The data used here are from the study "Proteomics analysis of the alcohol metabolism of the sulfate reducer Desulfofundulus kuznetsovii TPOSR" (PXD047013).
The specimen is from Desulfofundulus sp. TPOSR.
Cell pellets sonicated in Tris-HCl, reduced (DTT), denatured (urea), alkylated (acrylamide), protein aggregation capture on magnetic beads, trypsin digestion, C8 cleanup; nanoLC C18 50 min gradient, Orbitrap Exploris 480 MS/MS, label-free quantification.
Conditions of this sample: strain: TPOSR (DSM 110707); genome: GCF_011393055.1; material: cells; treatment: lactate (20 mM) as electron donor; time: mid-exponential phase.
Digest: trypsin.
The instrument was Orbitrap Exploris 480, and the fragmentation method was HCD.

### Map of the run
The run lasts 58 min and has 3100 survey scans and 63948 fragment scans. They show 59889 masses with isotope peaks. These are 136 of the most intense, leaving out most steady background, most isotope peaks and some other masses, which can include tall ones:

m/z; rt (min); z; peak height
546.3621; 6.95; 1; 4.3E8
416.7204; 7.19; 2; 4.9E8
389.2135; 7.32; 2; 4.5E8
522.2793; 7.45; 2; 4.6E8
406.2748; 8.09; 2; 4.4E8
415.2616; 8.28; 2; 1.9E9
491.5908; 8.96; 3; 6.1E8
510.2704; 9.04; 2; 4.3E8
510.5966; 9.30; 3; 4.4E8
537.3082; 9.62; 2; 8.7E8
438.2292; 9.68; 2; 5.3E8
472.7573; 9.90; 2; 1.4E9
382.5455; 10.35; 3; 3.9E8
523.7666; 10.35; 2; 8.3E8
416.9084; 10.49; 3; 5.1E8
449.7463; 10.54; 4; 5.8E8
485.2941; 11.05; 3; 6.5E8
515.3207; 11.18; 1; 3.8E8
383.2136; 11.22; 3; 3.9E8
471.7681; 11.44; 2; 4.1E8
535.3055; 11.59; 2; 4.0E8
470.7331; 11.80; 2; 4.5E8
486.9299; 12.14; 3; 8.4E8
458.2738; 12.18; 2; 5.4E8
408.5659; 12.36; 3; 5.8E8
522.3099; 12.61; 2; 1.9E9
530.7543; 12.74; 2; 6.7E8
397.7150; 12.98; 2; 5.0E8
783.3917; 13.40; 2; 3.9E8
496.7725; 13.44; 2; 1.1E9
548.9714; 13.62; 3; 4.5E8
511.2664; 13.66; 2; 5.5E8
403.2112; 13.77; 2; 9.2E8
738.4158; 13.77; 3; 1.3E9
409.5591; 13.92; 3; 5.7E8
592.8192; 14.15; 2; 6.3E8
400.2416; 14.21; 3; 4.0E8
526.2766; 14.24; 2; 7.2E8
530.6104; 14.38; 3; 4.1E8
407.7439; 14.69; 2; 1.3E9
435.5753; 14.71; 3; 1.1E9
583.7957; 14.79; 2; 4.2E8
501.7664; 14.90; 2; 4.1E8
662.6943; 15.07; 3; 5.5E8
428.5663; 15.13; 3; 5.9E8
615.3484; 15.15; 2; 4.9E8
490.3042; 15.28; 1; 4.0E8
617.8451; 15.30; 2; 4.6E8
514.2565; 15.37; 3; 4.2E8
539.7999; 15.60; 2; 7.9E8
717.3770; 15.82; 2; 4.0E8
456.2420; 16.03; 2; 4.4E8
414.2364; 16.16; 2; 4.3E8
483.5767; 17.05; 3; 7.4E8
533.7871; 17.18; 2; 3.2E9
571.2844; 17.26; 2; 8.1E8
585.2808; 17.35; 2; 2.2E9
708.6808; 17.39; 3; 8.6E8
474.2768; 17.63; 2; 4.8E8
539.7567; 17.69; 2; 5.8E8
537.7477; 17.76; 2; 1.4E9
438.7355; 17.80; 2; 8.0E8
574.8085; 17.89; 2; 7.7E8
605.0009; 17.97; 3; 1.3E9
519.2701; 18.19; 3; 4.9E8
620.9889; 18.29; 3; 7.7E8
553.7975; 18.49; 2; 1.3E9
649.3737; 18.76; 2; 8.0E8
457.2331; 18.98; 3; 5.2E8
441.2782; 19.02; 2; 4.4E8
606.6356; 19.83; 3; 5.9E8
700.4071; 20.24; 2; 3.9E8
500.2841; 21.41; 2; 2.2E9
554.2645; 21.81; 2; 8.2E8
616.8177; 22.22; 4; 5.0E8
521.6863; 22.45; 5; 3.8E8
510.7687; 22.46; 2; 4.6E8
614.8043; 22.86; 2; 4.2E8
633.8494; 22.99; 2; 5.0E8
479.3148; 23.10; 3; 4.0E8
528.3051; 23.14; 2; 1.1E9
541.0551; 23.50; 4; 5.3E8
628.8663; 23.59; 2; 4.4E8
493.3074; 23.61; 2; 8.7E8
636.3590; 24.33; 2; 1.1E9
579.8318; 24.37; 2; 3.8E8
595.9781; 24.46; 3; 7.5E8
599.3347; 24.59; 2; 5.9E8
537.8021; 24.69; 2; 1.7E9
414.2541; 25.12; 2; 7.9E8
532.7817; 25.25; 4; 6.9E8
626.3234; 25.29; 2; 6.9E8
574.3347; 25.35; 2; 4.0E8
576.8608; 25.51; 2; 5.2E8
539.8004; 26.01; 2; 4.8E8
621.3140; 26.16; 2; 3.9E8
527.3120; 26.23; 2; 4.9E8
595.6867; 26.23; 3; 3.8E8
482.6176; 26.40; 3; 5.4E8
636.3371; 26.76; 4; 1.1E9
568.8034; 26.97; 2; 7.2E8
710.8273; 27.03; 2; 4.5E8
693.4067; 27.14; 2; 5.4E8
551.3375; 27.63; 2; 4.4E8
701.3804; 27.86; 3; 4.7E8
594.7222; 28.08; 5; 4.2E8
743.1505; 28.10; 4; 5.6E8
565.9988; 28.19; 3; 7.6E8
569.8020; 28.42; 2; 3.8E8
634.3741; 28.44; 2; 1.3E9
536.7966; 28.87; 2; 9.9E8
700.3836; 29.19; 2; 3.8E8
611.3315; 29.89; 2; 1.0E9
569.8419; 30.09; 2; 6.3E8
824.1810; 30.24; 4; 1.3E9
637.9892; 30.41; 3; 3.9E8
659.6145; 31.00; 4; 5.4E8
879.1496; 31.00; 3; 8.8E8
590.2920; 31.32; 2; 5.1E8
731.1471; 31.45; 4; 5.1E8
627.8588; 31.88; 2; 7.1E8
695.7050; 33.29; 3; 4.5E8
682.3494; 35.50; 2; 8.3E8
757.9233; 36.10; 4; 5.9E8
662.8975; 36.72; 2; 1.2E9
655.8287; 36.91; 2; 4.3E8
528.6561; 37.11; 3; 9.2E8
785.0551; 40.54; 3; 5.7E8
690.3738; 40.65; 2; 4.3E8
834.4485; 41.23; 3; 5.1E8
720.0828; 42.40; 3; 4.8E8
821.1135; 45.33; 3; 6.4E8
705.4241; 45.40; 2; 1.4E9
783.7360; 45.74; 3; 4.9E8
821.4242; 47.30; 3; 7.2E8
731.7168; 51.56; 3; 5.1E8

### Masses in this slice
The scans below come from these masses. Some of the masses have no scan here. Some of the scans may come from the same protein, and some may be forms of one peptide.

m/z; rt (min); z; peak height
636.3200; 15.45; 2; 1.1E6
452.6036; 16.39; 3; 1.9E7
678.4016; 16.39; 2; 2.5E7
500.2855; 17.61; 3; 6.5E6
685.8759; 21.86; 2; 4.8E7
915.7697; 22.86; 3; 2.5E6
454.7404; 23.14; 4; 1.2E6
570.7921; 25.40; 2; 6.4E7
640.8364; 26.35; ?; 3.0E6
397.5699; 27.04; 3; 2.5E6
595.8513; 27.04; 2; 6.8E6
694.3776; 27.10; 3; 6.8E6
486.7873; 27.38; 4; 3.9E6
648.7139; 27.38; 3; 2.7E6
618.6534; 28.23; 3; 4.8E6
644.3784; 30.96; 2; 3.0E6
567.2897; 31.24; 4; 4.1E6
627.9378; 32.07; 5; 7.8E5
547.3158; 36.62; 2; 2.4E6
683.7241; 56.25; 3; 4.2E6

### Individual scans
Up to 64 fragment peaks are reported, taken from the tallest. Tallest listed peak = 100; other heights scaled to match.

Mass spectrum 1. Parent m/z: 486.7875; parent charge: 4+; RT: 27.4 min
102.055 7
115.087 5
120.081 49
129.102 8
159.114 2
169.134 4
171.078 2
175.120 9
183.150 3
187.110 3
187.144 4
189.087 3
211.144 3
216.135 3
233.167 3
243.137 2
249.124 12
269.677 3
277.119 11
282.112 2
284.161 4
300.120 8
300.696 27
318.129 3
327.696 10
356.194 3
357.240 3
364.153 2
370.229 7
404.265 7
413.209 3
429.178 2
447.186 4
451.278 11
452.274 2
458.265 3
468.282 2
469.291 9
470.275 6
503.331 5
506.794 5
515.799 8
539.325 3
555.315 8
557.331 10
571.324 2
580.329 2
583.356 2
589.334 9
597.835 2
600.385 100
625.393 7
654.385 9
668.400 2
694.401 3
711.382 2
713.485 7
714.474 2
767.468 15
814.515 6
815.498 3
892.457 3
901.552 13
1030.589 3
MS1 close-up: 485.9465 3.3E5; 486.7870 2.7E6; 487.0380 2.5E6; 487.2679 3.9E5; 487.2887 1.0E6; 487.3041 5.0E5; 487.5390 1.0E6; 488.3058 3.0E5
Best hit: VSKLEPLFESTIPVTKR
Est. probability: 0.99
Also possible: none close
Protein: FAD-dependent oxidoreductase (GFC01_14055, A0A6N7ITI2, Desulfofundulus thermobenzoicus)
What each peak is: 175.12 y1, 404.27 y3, 503.33 y4, 600.39 y5, 300.70 y5 2+, 357.24 y6 2+, 814.52 y7, 901.55 y8, 451.28 y8 2+, 1030.59 y9, 515.80 y9 2+, 589.33 y10 2+, 694.40 y12 2+, 187.11 b2, 557.33 b5, 654.39 b6, 327.70 b6 2+, 767.47 b7, 583.36 y5-NH3, 506.79 y9-H2O 2+, 580.33 y10-H2O 2+, 539.33 b5-H2O, 159.11 a2, 171.08 internal ST-H2O, 183.15 internal PL-CO, 189.09 internal ST, 211.14 internal PL, 216.14 internal SK, 249.12 internal FE-CO, 277.12 internal FE, 300.12 internal EST-H2O, 318.13 internal EST, 364.15 internal FES, 458.27 internal SKLE, 468.28 internal KLEP, 102.06 immonium E, 120.08 immonium F

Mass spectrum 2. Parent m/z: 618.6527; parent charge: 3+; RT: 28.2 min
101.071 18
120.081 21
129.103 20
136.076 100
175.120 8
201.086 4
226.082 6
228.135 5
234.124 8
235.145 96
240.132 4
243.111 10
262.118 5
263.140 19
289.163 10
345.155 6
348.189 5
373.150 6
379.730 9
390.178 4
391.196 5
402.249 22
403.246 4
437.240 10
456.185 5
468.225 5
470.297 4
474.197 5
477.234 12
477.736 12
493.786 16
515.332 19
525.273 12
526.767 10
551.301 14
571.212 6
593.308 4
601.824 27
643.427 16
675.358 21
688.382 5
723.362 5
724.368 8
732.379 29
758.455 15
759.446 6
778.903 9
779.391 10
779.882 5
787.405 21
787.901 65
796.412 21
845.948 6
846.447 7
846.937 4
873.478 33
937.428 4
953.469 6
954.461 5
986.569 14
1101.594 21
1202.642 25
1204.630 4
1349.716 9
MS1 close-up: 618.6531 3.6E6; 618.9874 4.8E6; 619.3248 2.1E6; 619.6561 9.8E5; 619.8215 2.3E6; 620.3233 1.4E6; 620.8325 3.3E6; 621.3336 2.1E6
Best hit: YVQNFTDIDDKIINR
Est. probability: 0.99
Also possible: none close
Protein: Cysteine--tRNA ligase (cysS, A0A1M6G3N2, Desulfofundulus thermosubterraneus)
What each peak is: 175.12 y1, 289.16 y2, 402.25 y3, 515.33 y4, 643.43 y5, 758.46 y6, 379.73 y6 2+, 873.48 y7, 437.24 y7 2+, 986.57 y8, 493.79 y8 2+, 1101.59 y9, 551.30 y9 2+, 1202.64 y10, 601.82 y10 2+, 1349.72 y11, 675.36 y11 2+, 732.38 y12 2+, 796.41 y13 2+, 845.95 y14 2+, 263.14 b2, 391.20 b3, 593.31 y10-NH3 2+, 787.41 y13-H2O 2+, 787.90 y13-NH3 2+, 235.15 a2, 228.14 internal VQ, 234.12 internal NF-CO, 243.11 internal QN, 262.12 internal NF, 390.18 internal QNF, 470.30 internal DKII, 477.23 internal FTDI, 101.07 immonium Q, 120.08 immonium F, 136.08 immonium Y, 846.45 y14 2+ 13C

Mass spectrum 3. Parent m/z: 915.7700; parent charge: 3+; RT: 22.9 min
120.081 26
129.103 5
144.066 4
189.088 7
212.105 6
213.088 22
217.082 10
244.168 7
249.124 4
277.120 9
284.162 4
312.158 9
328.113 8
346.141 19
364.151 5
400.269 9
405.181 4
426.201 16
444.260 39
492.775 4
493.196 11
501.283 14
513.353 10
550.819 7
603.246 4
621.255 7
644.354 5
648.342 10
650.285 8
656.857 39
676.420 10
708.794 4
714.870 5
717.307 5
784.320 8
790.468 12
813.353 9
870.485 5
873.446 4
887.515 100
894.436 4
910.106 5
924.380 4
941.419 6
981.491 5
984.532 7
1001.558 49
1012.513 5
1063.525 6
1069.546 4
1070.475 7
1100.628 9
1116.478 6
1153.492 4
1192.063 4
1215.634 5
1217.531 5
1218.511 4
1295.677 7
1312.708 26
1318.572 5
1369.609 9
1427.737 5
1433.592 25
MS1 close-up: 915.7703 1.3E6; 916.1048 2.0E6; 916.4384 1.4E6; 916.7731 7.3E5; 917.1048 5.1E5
Best hit: no reliable match

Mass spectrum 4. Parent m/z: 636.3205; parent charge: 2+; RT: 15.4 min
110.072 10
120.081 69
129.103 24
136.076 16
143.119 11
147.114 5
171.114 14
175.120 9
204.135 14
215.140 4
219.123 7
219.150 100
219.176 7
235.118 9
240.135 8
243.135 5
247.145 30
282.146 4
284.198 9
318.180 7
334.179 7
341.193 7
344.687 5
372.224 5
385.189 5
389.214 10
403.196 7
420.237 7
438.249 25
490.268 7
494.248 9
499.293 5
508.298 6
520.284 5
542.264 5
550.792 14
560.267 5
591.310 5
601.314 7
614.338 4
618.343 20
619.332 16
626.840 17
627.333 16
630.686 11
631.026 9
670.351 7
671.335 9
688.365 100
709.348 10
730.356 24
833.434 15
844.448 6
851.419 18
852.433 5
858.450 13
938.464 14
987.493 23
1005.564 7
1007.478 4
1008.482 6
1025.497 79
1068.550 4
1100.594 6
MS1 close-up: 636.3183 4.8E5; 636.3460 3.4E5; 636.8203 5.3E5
Best hit: FVSSYPTTANGK
Est. probability: 0.99
Also possible: none close
Protein: Fatty-acyl-CoA synthase (SAMN02745219_01463, A0A1M6FGX7, Desulfofundulus thermosubterraneus)
What each peak is: 147.11 y1, 204.14 y2, 318.18 y3, 389.21 y4, 490.27 y5, 591.31 y6, 688.37 y7, 344.69 y7 2+, 851.42 y8, 938.46 y9, 1025.50 y10, 247.15 b2, 334.18 b3, 129.10 y1-H2O, 670.35 y7-H2O, 671.34 y7-NH3, 1007.48 y10-H2O, 1008.48 y10-NH3, 403.20 b4-H2O, 219.15 a2, 542.26 internal PTTANG, 120.08 immonium F, 136.08 immonium Y

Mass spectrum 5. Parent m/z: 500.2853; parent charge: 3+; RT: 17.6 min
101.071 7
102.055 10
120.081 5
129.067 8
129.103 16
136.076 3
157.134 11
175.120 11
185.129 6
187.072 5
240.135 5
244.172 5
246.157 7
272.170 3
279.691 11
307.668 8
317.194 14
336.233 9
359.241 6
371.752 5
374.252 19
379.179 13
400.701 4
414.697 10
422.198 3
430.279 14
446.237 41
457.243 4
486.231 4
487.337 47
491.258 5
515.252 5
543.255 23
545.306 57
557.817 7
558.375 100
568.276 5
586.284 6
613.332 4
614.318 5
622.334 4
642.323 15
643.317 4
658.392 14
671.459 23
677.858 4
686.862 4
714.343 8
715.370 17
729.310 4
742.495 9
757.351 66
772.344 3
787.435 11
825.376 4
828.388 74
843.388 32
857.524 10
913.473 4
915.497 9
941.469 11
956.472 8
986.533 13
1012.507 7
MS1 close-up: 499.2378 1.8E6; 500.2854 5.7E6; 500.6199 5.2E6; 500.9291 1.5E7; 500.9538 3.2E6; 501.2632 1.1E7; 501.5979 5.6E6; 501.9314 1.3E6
Best hit: AREEGVDALALARK
Est. probability: 0.99
Also possible: none close
Protein: Cysteine--tRNA ligase (cysS, A0A1M6G3N2, Desulfofundulus thermosubterraneus)
What each peak is: 374.25 y3, 487.34 y4, 244.17 y4 2+, 558.38 y5, 279.69 y5 2+, 671.46 y6, 336.23 y6 2+, 742.50 y7, 371.75 y7 2+, 857.52 y8, 486.23 b4, 543.26 b5, 642.32 b6, 757.35 b7, 379.18 b7 2+, 828.39 b8, 414.70 b8 2+, 941.47 b9, 1012.51 b10, 129.10 y1-H2O, 913.47 a9, 157.13 internal AL-CO, 185.13 internal AL, 187.07 internal EG, 102.06 immonium E

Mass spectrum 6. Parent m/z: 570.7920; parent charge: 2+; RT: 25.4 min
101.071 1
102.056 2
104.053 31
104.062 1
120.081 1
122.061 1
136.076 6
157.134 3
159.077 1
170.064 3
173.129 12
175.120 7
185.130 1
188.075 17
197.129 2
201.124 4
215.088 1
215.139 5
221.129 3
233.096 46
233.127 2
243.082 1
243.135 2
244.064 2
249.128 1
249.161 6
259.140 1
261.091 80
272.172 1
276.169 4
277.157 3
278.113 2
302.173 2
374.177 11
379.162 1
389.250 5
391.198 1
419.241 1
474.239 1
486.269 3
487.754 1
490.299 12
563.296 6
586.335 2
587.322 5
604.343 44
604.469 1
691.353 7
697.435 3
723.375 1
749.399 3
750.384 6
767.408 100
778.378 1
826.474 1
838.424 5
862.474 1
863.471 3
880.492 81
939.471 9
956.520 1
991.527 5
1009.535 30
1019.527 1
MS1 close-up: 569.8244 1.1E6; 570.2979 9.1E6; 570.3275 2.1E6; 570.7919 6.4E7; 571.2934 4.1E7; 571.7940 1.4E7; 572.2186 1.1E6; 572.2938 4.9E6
Best hit: MEIYNTLTR
Est. probability: 0.99
Also possible: none close
Protein: Cysteine--tRNA ligase (cysS, A0A1M6G3N2, Desulfofundulus thermosubterraneus)
What each peak is: 175.12 y1, 276.17 y2, 389.25 y3, 490.30 y4, 604.34 y5, 767.41 y6, 880.49 y7, 1009.54 y8, 261.09 b2, 374.18 b3, 259.14 y2-NH3, 586.34 y5-H2O, 587.32 y5-NH3, 749.40 y6-H2O, 750.38 y6-NH3, 862.47 y7-H2O, 863.47 y7-NH3, 991.53 y8-H2O, 243.08 b2-H2O, 233.10 a2, 197.13 internal TL-H2O, 215.14 internal TL, 243.14 internal EI, 249.16 internal IY-CO, 277.16 internal IY, 278.11 internal YN, 379.16 internal YNT, 391.20 internal IYN, 102.06 immonium E, 104.05 immonium M, 136.08 immonium Y

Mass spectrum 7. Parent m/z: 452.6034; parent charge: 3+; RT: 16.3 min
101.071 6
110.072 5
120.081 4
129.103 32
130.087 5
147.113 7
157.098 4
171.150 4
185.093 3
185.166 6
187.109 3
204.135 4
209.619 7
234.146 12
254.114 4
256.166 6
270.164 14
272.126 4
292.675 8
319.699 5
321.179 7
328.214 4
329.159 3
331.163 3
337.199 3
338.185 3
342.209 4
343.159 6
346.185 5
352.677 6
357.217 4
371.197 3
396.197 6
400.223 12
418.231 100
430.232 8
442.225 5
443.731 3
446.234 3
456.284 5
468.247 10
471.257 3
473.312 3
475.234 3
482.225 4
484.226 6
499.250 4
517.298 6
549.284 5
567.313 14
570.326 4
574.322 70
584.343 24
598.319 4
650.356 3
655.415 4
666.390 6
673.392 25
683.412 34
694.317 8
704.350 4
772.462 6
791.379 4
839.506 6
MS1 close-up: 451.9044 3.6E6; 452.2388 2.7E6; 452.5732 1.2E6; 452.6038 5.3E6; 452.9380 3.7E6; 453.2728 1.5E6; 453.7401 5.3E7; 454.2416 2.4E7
Best hit: IKDVQVVGVPSSK
Est. probability: 0.99
Also possible: none close
Protein: Fatty-acyl-CoA synthase (SAMN02745219_01463, A0A1M6FGX7, Desulfofundulus thermosubterraneus)
What each peak is: 147.11 y1, 234.15 y2, 321.18 y3, 418.23 y4, 209.62 y4 2+, 517.30 y5, 574.32 y6, 673.39 y7, 337.20 y7 2+, 772.46 y8, 357.22 b3, 456.28 b4, 584.34 b5, 292.68 b5 2+, 683.41 b6, 342.21 b6 2+, 839.51 b8, 129.10 y1-H2O, 130.09 y1-NH3, 400.22 y4-H2O, 567.31 b5-NH3, 666.39 b6-NH3, 655.42 a6, 157.10 internal VG, 185.09 internal PS, 254.11 internal PSS-H2O, 256.17 internal VVG, 272.13 internal PSS, 371.20 internal VPSS, 471.26 internal KDVQ, 101.07 immonium Q

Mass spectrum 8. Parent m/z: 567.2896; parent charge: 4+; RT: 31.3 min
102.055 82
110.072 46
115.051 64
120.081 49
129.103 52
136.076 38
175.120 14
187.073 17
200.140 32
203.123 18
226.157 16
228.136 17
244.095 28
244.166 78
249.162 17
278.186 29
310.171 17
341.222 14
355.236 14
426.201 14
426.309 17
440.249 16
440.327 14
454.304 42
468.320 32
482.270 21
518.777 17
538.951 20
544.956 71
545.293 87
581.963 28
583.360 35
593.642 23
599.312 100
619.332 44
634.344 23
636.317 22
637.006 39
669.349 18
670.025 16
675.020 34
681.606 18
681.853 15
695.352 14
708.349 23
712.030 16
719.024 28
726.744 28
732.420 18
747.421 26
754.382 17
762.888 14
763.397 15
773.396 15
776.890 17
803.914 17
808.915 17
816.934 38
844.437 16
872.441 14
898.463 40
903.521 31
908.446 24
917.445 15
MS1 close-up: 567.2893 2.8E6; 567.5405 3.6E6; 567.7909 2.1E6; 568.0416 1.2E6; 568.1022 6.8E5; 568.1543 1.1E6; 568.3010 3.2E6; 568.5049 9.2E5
Best hit: GGENIYPREIEEFLHTHPK
Est. probability: 0.99
Also possible: none close
Protein: Fatty-acyl-CoA synthase (SAMN02745219_01463, A0A1M6FGX7, Desulfofundulus thermosubterraneus)
What each peak is: 244.17 y2, 482.27 y4, 619.33 y5, 310.17 y5 2+, 732.42 y6, 440.25 y7 2+, 816.93 y13 2+, 544.96 y13 3+, 898.46 y14 2+, 599.31 y14 3+, 637.01 y15 3+, 675.02 y16 3+, 115.05 b2, 244.10 b3, 129.10 y1-H2O, 226.16 y2-H2O, 187.07 internal GE, 200.14 internal NI-CO, 228.14 internal NI, 102.06 immonium E, 110.07 immonium H, 120.08 immonium F, 136.08 immonium Y, 545.29 y13 3+ 13C

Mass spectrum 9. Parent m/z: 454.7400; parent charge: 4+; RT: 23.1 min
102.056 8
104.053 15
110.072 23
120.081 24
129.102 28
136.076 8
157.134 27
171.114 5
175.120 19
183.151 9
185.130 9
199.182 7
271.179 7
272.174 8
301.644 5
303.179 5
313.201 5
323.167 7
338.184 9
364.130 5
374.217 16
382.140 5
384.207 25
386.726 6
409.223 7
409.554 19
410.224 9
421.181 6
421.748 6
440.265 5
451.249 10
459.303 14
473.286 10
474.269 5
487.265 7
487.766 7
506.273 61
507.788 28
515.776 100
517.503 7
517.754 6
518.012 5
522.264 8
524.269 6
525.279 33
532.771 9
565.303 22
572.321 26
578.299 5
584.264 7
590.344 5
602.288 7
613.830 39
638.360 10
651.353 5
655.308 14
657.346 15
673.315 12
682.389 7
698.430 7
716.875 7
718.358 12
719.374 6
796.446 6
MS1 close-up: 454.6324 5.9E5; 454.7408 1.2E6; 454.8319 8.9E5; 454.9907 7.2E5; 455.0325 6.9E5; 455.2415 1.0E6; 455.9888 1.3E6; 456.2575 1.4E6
Best hit: FVHMSALGVRPDPAYR
Est. probability: 0.99
Also possible: none close
Protein: NADH dehydrogenase (SAMN02745219_00192, A0A1M6ALH5, Desulfofundulus thermosubterraneus)
What each peak is: 175.12 y1, 338.18 y2, 409.22 y3, 506.27 y4, 718.36 y6, 487.27 y8 2+, 515.78 y9 2+, 572.32 y10 2+, 651.35 y12 2+, 716.88 y13 2+, 384.21 b3, 301.64 b5 2+, 673.32 b6, 584.26 b5-H2O, 655.31 b6-H2O, 157.13 internal AL-CO, 171.11 internal LG, 185.13 internal AL, 313.20 internal GVR, 104.05 immonium M, 110.07 immonium H, 120.08 immonium F, 136.08 immonium Y, 487.77 y8 2+ 13C

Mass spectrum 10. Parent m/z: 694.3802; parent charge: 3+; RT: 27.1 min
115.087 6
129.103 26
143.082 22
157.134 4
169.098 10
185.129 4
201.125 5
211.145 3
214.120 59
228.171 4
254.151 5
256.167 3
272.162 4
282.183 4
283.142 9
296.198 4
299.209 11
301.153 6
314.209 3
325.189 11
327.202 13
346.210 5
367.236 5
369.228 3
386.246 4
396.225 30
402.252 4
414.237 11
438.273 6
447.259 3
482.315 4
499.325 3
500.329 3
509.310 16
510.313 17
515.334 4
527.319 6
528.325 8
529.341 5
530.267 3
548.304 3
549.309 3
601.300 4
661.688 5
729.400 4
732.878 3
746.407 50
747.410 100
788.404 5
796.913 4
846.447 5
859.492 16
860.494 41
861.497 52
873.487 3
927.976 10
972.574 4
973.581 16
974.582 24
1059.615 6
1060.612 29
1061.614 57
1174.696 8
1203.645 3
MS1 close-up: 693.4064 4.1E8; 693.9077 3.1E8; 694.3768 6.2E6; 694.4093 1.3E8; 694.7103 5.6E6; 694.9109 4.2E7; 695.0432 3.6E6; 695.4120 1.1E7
Best hit: VKYIQNFTDVDDKIINR
Est. probability: 0.45
Also possible: VKYVQNFTDIDDKIINR, probability 0.15
The fragments do not clearly separate these candidates.
What each peak is for the first candidate: 402.25 y3, 515.33 y4, 873.49 y7, 972.57 y8, 228.17 b2, 746.41 b6, 447.26 b7 2+, 211.15 b2-NH3, 729.40 b6-NH3
Likely also present: AAALSIIPTTTGAAK, 2+, precursor 693.41. Ions: 143.08 b2, 214.12 b3, 346.21 y4, 414.24 b5, 527.32 b6, 548.30 y6, 859.49 y9, 1059.62 y11

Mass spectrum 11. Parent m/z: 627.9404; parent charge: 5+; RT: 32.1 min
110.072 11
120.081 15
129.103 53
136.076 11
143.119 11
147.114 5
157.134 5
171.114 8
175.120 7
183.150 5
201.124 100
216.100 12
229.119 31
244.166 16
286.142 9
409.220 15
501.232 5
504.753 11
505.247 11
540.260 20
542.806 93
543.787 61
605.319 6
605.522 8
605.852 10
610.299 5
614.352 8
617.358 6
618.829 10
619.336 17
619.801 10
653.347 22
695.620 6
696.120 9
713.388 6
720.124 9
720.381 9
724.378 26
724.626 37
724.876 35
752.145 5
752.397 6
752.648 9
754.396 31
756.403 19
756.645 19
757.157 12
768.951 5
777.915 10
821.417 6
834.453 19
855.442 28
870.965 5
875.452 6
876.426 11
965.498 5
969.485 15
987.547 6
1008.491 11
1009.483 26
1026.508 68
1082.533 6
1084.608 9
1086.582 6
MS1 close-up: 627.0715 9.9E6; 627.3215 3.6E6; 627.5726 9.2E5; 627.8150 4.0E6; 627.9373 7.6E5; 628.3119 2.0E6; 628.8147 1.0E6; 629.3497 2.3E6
Best hit: IKDMIIRGGENIYPREIEEFLHTHPK
Est. probability: 0.60
Also possible: none close
Protein: Fatty-acyl-CoA synthase (SAMN02745219_01463, A0A1M6FGX7, Desulfofundulus thermosubterraneus), if the peptide is right
What each peak is: 147.11 y1, 244.17 y2, 619.34 y5, 965.50 y24 3+, 752.40 b13 2+, 129.10 y1-H2O, 605.32 b11-H2O 2+, 110.07 immonium H, 120.08 immonium F, 136.08 immonium Y

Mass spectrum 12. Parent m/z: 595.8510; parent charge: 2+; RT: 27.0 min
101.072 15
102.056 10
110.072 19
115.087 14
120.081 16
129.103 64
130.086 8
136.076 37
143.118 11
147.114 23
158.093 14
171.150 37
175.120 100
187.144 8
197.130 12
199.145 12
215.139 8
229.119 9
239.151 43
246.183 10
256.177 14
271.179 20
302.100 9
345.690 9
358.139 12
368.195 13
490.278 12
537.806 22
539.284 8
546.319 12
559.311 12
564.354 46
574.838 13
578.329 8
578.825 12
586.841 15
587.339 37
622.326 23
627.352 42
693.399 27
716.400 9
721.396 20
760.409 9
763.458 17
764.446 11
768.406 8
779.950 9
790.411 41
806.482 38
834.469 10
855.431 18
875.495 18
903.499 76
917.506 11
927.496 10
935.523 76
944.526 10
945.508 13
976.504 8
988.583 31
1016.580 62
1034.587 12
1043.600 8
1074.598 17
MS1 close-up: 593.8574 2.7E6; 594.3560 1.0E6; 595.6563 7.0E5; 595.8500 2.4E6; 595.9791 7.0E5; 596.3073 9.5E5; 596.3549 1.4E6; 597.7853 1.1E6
Best hit: VRELEYLLR
Est. probability: 0.99
Also possible: none close
Protein: Fatty-acyl-CoA synthase (SAMN02745219_01463, A0A1M6FGX7, Desulfofundulus thermosubterraneus)
What each peak is: 175.12 y1, 564.35 y4, 693.40 y5, 806.48 y6, 935.52 y7, 546.32 y8 2+, 256.18 b2, 627.35 b5, 790.41 b6, 903.50 b7, 1016.58 b8, 158.09 y1-NH3, 271.18 y2-NH3, 917.51 y7-H2O, 1074.60 y8-NH3, 537.81 y8-NH3 2+, 239.15 b2-NH3, 368.20 b3-NH3, 988.58 a8, 586.84 p-H2O 2+, 587.34 p-NH3 2+, 102.06 immonium E, 136.08 immonium Y

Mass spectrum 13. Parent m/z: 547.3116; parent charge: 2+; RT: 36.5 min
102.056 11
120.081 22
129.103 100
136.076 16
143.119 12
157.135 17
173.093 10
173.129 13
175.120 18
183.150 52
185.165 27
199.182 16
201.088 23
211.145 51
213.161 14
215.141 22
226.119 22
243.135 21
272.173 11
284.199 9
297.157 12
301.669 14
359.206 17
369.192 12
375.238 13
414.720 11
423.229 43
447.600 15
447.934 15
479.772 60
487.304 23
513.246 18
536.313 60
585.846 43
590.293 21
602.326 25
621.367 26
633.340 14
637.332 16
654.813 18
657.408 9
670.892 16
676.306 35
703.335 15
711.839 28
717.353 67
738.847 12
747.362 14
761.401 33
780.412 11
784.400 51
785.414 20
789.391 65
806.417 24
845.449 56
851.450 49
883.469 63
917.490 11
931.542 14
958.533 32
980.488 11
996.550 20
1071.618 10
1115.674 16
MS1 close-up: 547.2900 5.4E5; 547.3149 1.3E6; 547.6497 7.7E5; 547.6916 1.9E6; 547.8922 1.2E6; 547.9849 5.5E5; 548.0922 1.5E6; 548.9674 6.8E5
Best hit: PLVFFDTVR
Est. probability: 0.90
Also possible: none close
Protein: Cysteine--tRNA ligase (cysS, A0A1M6G3N2, Desulfofundulus thermosubterraneus)
What each peak is: 175.12 y1, 375.24 y3, 637.33 y5, 784.40 y6, 883.47 y7, 996.55 y8, 211.15 b2, 183.15 a2, 120.08 immonium F

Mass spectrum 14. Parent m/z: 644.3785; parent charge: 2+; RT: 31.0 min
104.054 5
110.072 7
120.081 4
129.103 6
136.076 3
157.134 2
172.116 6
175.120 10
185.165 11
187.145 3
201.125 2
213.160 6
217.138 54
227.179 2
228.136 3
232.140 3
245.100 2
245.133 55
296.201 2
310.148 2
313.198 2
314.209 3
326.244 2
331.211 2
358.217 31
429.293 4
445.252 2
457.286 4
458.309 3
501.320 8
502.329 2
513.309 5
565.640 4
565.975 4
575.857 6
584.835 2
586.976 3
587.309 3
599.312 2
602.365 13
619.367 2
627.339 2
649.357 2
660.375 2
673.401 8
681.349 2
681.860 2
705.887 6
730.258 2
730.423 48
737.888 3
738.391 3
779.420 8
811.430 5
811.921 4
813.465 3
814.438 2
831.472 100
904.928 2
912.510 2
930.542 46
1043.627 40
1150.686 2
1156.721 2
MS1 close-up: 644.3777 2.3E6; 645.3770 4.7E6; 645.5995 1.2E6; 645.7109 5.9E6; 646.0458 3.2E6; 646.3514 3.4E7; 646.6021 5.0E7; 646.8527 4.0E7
Best hit: MILVTGATGLVGR
Est. probability: 0.99
Also possible: none close
Protein: NADH dehydrogenase (SAMN02745219_00192, A0A1M6ALH5, Desulfofundulus thermosubterraneus)
What each peak is: 175.12 y1, 232.14 y2, 331.21 y3, 501.32 y5, 602.37 y6, 673.40 y7, 730.42 y8, 831.47 y9, 930.54 y10, 1043.63 y11, 245.13 b2, 358.22 b3, 457.29 b4, 313.20 y3-H2O, 813.47 y9-H2O, 814.44 y9-NH3, 513.31 y11-H2O 2+, 217.14 a2, 429.29 a4, 185.17 internal LV-CO, 201.13 internal VT, 213.16 internal LV, 314.21 internal LVT, 326.24 internal ILV, 104.05 immonium M

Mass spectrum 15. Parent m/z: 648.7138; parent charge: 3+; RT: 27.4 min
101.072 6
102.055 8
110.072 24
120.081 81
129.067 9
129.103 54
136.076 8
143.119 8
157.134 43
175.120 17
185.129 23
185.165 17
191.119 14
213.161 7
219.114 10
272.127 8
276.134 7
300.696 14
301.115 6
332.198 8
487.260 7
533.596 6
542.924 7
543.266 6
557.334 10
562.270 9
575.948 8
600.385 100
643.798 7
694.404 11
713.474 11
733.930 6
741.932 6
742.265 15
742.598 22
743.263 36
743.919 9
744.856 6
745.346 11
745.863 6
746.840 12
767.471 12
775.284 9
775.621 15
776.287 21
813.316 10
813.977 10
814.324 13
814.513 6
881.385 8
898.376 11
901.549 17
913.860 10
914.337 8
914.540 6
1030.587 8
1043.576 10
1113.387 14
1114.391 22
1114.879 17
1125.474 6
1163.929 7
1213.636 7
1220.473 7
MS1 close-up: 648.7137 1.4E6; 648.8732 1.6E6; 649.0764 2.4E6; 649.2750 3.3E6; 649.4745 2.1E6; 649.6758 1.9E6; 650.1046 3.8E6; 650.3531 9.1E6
The same neutral mass as scan 1, at another charge and at about the same time. Shared peaks include that scan's b7, y1, y5, y5 2+, y7, y8, y9 and y12 2+.
Best hit: VSKLEPLFESTIPVTKR
Est. probability: 0.99
Also possible: none close
Protein: FAD-dependent oxidoreductase (GFC01_14055, A0A6N7ITI2, Desulfofundulus thermobenzoicus)
What each peak is: 175.12 y1, 600.39 y5, 300.70 y5 2+, 713.47 y6, 814.51 y7, 901.55 y8, 1030.59 y9, 694.40 y12 2+, 557.33 b5, 767.47 b7, 914.54 b8, 1043.58 b9, 1213.64 b11-H2O, 487.26 internal EPLF, 102.06 immonium E, 120.08 immonium F

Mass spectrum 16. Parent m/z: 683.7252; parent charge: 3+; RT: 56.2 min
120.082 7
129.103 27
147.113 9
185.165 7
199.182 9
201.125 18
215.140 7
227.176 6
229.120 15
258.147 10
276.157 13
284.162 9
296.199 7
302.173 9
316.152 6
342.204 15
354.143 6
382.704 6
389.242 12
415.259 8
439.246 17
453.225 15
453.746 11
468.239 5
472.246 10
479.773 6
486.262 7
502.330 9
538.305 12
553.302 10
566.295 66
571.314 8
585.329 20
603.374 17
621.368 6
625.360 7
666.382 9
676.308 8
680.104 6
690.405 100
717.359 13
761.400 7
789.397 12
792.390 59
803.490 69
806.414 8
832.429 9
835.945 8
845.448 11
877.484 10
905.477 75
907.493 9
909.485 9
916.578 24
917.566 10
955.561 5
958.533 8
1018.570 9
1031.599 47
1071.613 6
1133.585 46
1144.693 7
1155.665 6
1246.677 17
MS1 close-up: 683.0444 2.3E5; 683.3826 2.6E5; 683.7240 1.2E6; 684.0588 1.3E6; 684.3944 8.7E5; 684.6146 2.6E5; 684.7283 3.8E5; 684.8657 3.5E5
Best hit: VSEHLPEIIDLISTLIEK
Est. probability: 0.98
Also possible: none close
Protein: Cysteine--tRNA ligase (cysS, A0A1M6G3N2, Desulfofundulus thermosubterraneus)
What each peak is: 147.11 y1, 276.16 y2, 389.24 y3, 502.33 y4, 603.37 y5, 690.41 y6, 803.49 y7, 916.58 y8, 1031.60 y9, 1144.69 y10, 316.15 b3, 566.30 b5, 792.39 b7, 905.48 b8, 1018.57 b9, 1133.59 b10, 1246.68 b11, 129.10 y1-H2O, 258.15 y2-H2O, 538.31 a5, 877.48 a8, 199.18 internal II-CO, 201.13 internal IS, 215.14 internal TL, 227.18 internal II, 229.12 internal ID, 284.16 internal IST-H2O, 302.17 internal IST, 342.20 internal IID, 354.14 internal SEH, 415.26 internal LIST
Likely also present: RPDGSYIKFDENAAVIIKDDKSPR, 4+, precursor 684.36. Ions: 676.31 b6, 717.36 y6, 789.40 b7, 845.45 y7, 958.53 y8

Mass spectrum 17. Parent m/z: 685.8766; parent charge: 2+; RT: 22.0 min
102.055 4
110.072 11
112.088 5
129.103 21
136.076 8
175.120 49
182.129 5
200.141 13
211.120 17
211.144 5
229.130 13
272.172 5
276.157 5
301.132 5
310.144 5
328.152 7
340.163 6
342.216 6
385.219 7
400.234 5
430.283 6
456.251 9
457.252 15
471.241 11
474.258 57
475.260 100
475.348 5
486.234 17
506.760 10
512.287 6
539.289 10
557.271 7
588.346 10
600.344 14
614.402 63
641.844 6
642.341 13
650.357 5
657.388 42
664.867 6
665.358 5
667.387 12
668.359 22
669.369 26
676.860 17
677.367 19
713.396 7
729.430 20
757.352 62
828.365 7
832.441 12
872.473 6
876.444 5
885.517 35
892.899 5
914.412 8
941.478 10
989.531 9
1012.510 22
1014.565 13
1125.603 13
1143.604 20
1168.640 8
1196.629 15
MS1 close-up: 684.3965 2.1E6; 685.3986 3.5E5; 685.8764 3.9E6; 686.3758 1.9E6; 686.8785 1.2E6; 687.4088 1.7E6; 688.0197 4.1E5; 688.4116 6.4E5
Relative to scan 5, the neutral mass is about 128.10 Da lighter. Shared peaks include that scan's b4, b7, b9 and b10. Shifted by that mass: that scan's y5 to 430.28 (y4 here), y7 to 614.40 (y6 here), y8 to 729.43 (y7 here).
Best hit: AREEGVDALALAR
Est. probability: 0.99
Also possible: none close
Protein: Cysteine--tRNA ligase (cysS, A0A1M6G3N2, Desulfofundulus thermosubterraneus)
What each peak is: 175.12 y1, 430.28 y4, 614.40 y6, 729.43 y7, 885.52 y9, 1014.57 y10, 1143.60 y11, 650.36 y12 2+, 486.23 b4, 757.35 b7, 941.48 b9, 471.24 b9 2+, 1012.51 b10, 506.76 b10 2+, 1125.60 b11, 1196.63 b12, 229.13 y2-NH3, 342.22 y3-NH3, 641.84 y12-NH3 2+, 211.12 b2-NH3, 340.16 b3-NH3, 1168.64 a12, 677.37 p-NH3 2+, 102.06 immonium E, 112.09 immonium R-NH3

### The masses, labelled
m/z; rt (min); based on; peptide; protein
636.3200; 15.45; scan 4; FVSSYPTTANGK; Fatty-acyl-CoA synthase (A0A1M6FGX7)
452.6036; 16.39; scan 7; IKDVQVVGVPSSK; Fatty-acyl-CoA synthase (A0A1M6FGX7)
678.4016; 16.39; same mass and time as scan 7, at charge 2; IKDVQVVGVPSSK; Fatty-acyl-CoA synthase (A0A1M6FGX7)
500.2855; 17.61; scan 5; AREEGVDALALARK; cysS
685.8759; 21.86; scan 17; AREEGVDALALAR; cysS
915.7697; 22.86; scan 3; unassigned; -
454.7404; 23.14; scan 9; FVHMSALGVRPDPAYR; NADH dehydrogenase (A0A1M6ALH5)
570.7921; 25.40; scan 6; MEIYNTLTR; cysS
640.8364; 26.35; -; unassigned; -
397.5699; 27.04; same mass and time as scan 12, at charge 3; VRELEYLLR; Fatty-acyl-CoA synthase (A0A1M6FGX7)
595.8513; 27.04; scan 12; VRELEYLLR; Fatty-acyl-CoA synthase (A0A1M6FGX7)
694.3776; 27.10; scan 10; VKYIQNFTDVDDKIINR (only a guess); -
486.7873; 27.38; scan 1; VSKLEPLFESTIPVTKR; FAD-dependent oxidoreductase (A0A6N7ITI2)
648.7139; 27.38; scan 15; VSKLEPLFESTIPVTKR; FAD-dependent oxidoreductase (A0A6N7ITI2)
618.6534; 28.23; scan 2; YVQNFTDIDDKIINR; cysS
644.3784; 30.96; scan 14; MILVTGATGLVGR; NADH dehydrogenase (A0A1M6ALH5)
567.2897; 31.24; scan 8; GGENIYPREIEEFLHTHPK; Fatty-acyl-CoA synthase (A0A1M6FGX7)
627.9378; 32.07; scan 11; IKDMIIRGGENIYPREIEEFLHTHPK (uncertain); Fatty-acyl-CoA synthase (A0A1M6FGX7), if the peptide is right
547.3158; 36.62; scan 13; PLVFFDTVR; cysS
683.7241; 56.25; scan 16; VSEHLPEIIDLISTLIEK; cysS

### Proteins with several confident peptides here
- Scans 2, 5, 6, 13, 16 and 17: 6 peptides of Cysteine--tRNA ligase (cysS, A0A1M6G3N2, Desulfofundulus thermosubterraneus). These scans cover residues 1-9, 42-50, 62-90 and 113-130 of its 483 residues.
- Scans 4, 7, 8 and 12: 4 peptides of Fatty-acyl-CoA synthase (SAMN02745219_01463, A0A1M6FGX7, Desulfofundulus thermosubterraneus). These scans cover residues 95-103, 446-477 and 518-529 of its 554 residues. Scan 11 may belong here too.
- Scans 9 and 14: 2 peptides of NADH dehydrogenase (SAMN02745219_00192, A0A1M6ALH5, Desulfofundulus thermosubterraneus). These scans cover residues 1-13 and 105-120 of its 294 residues.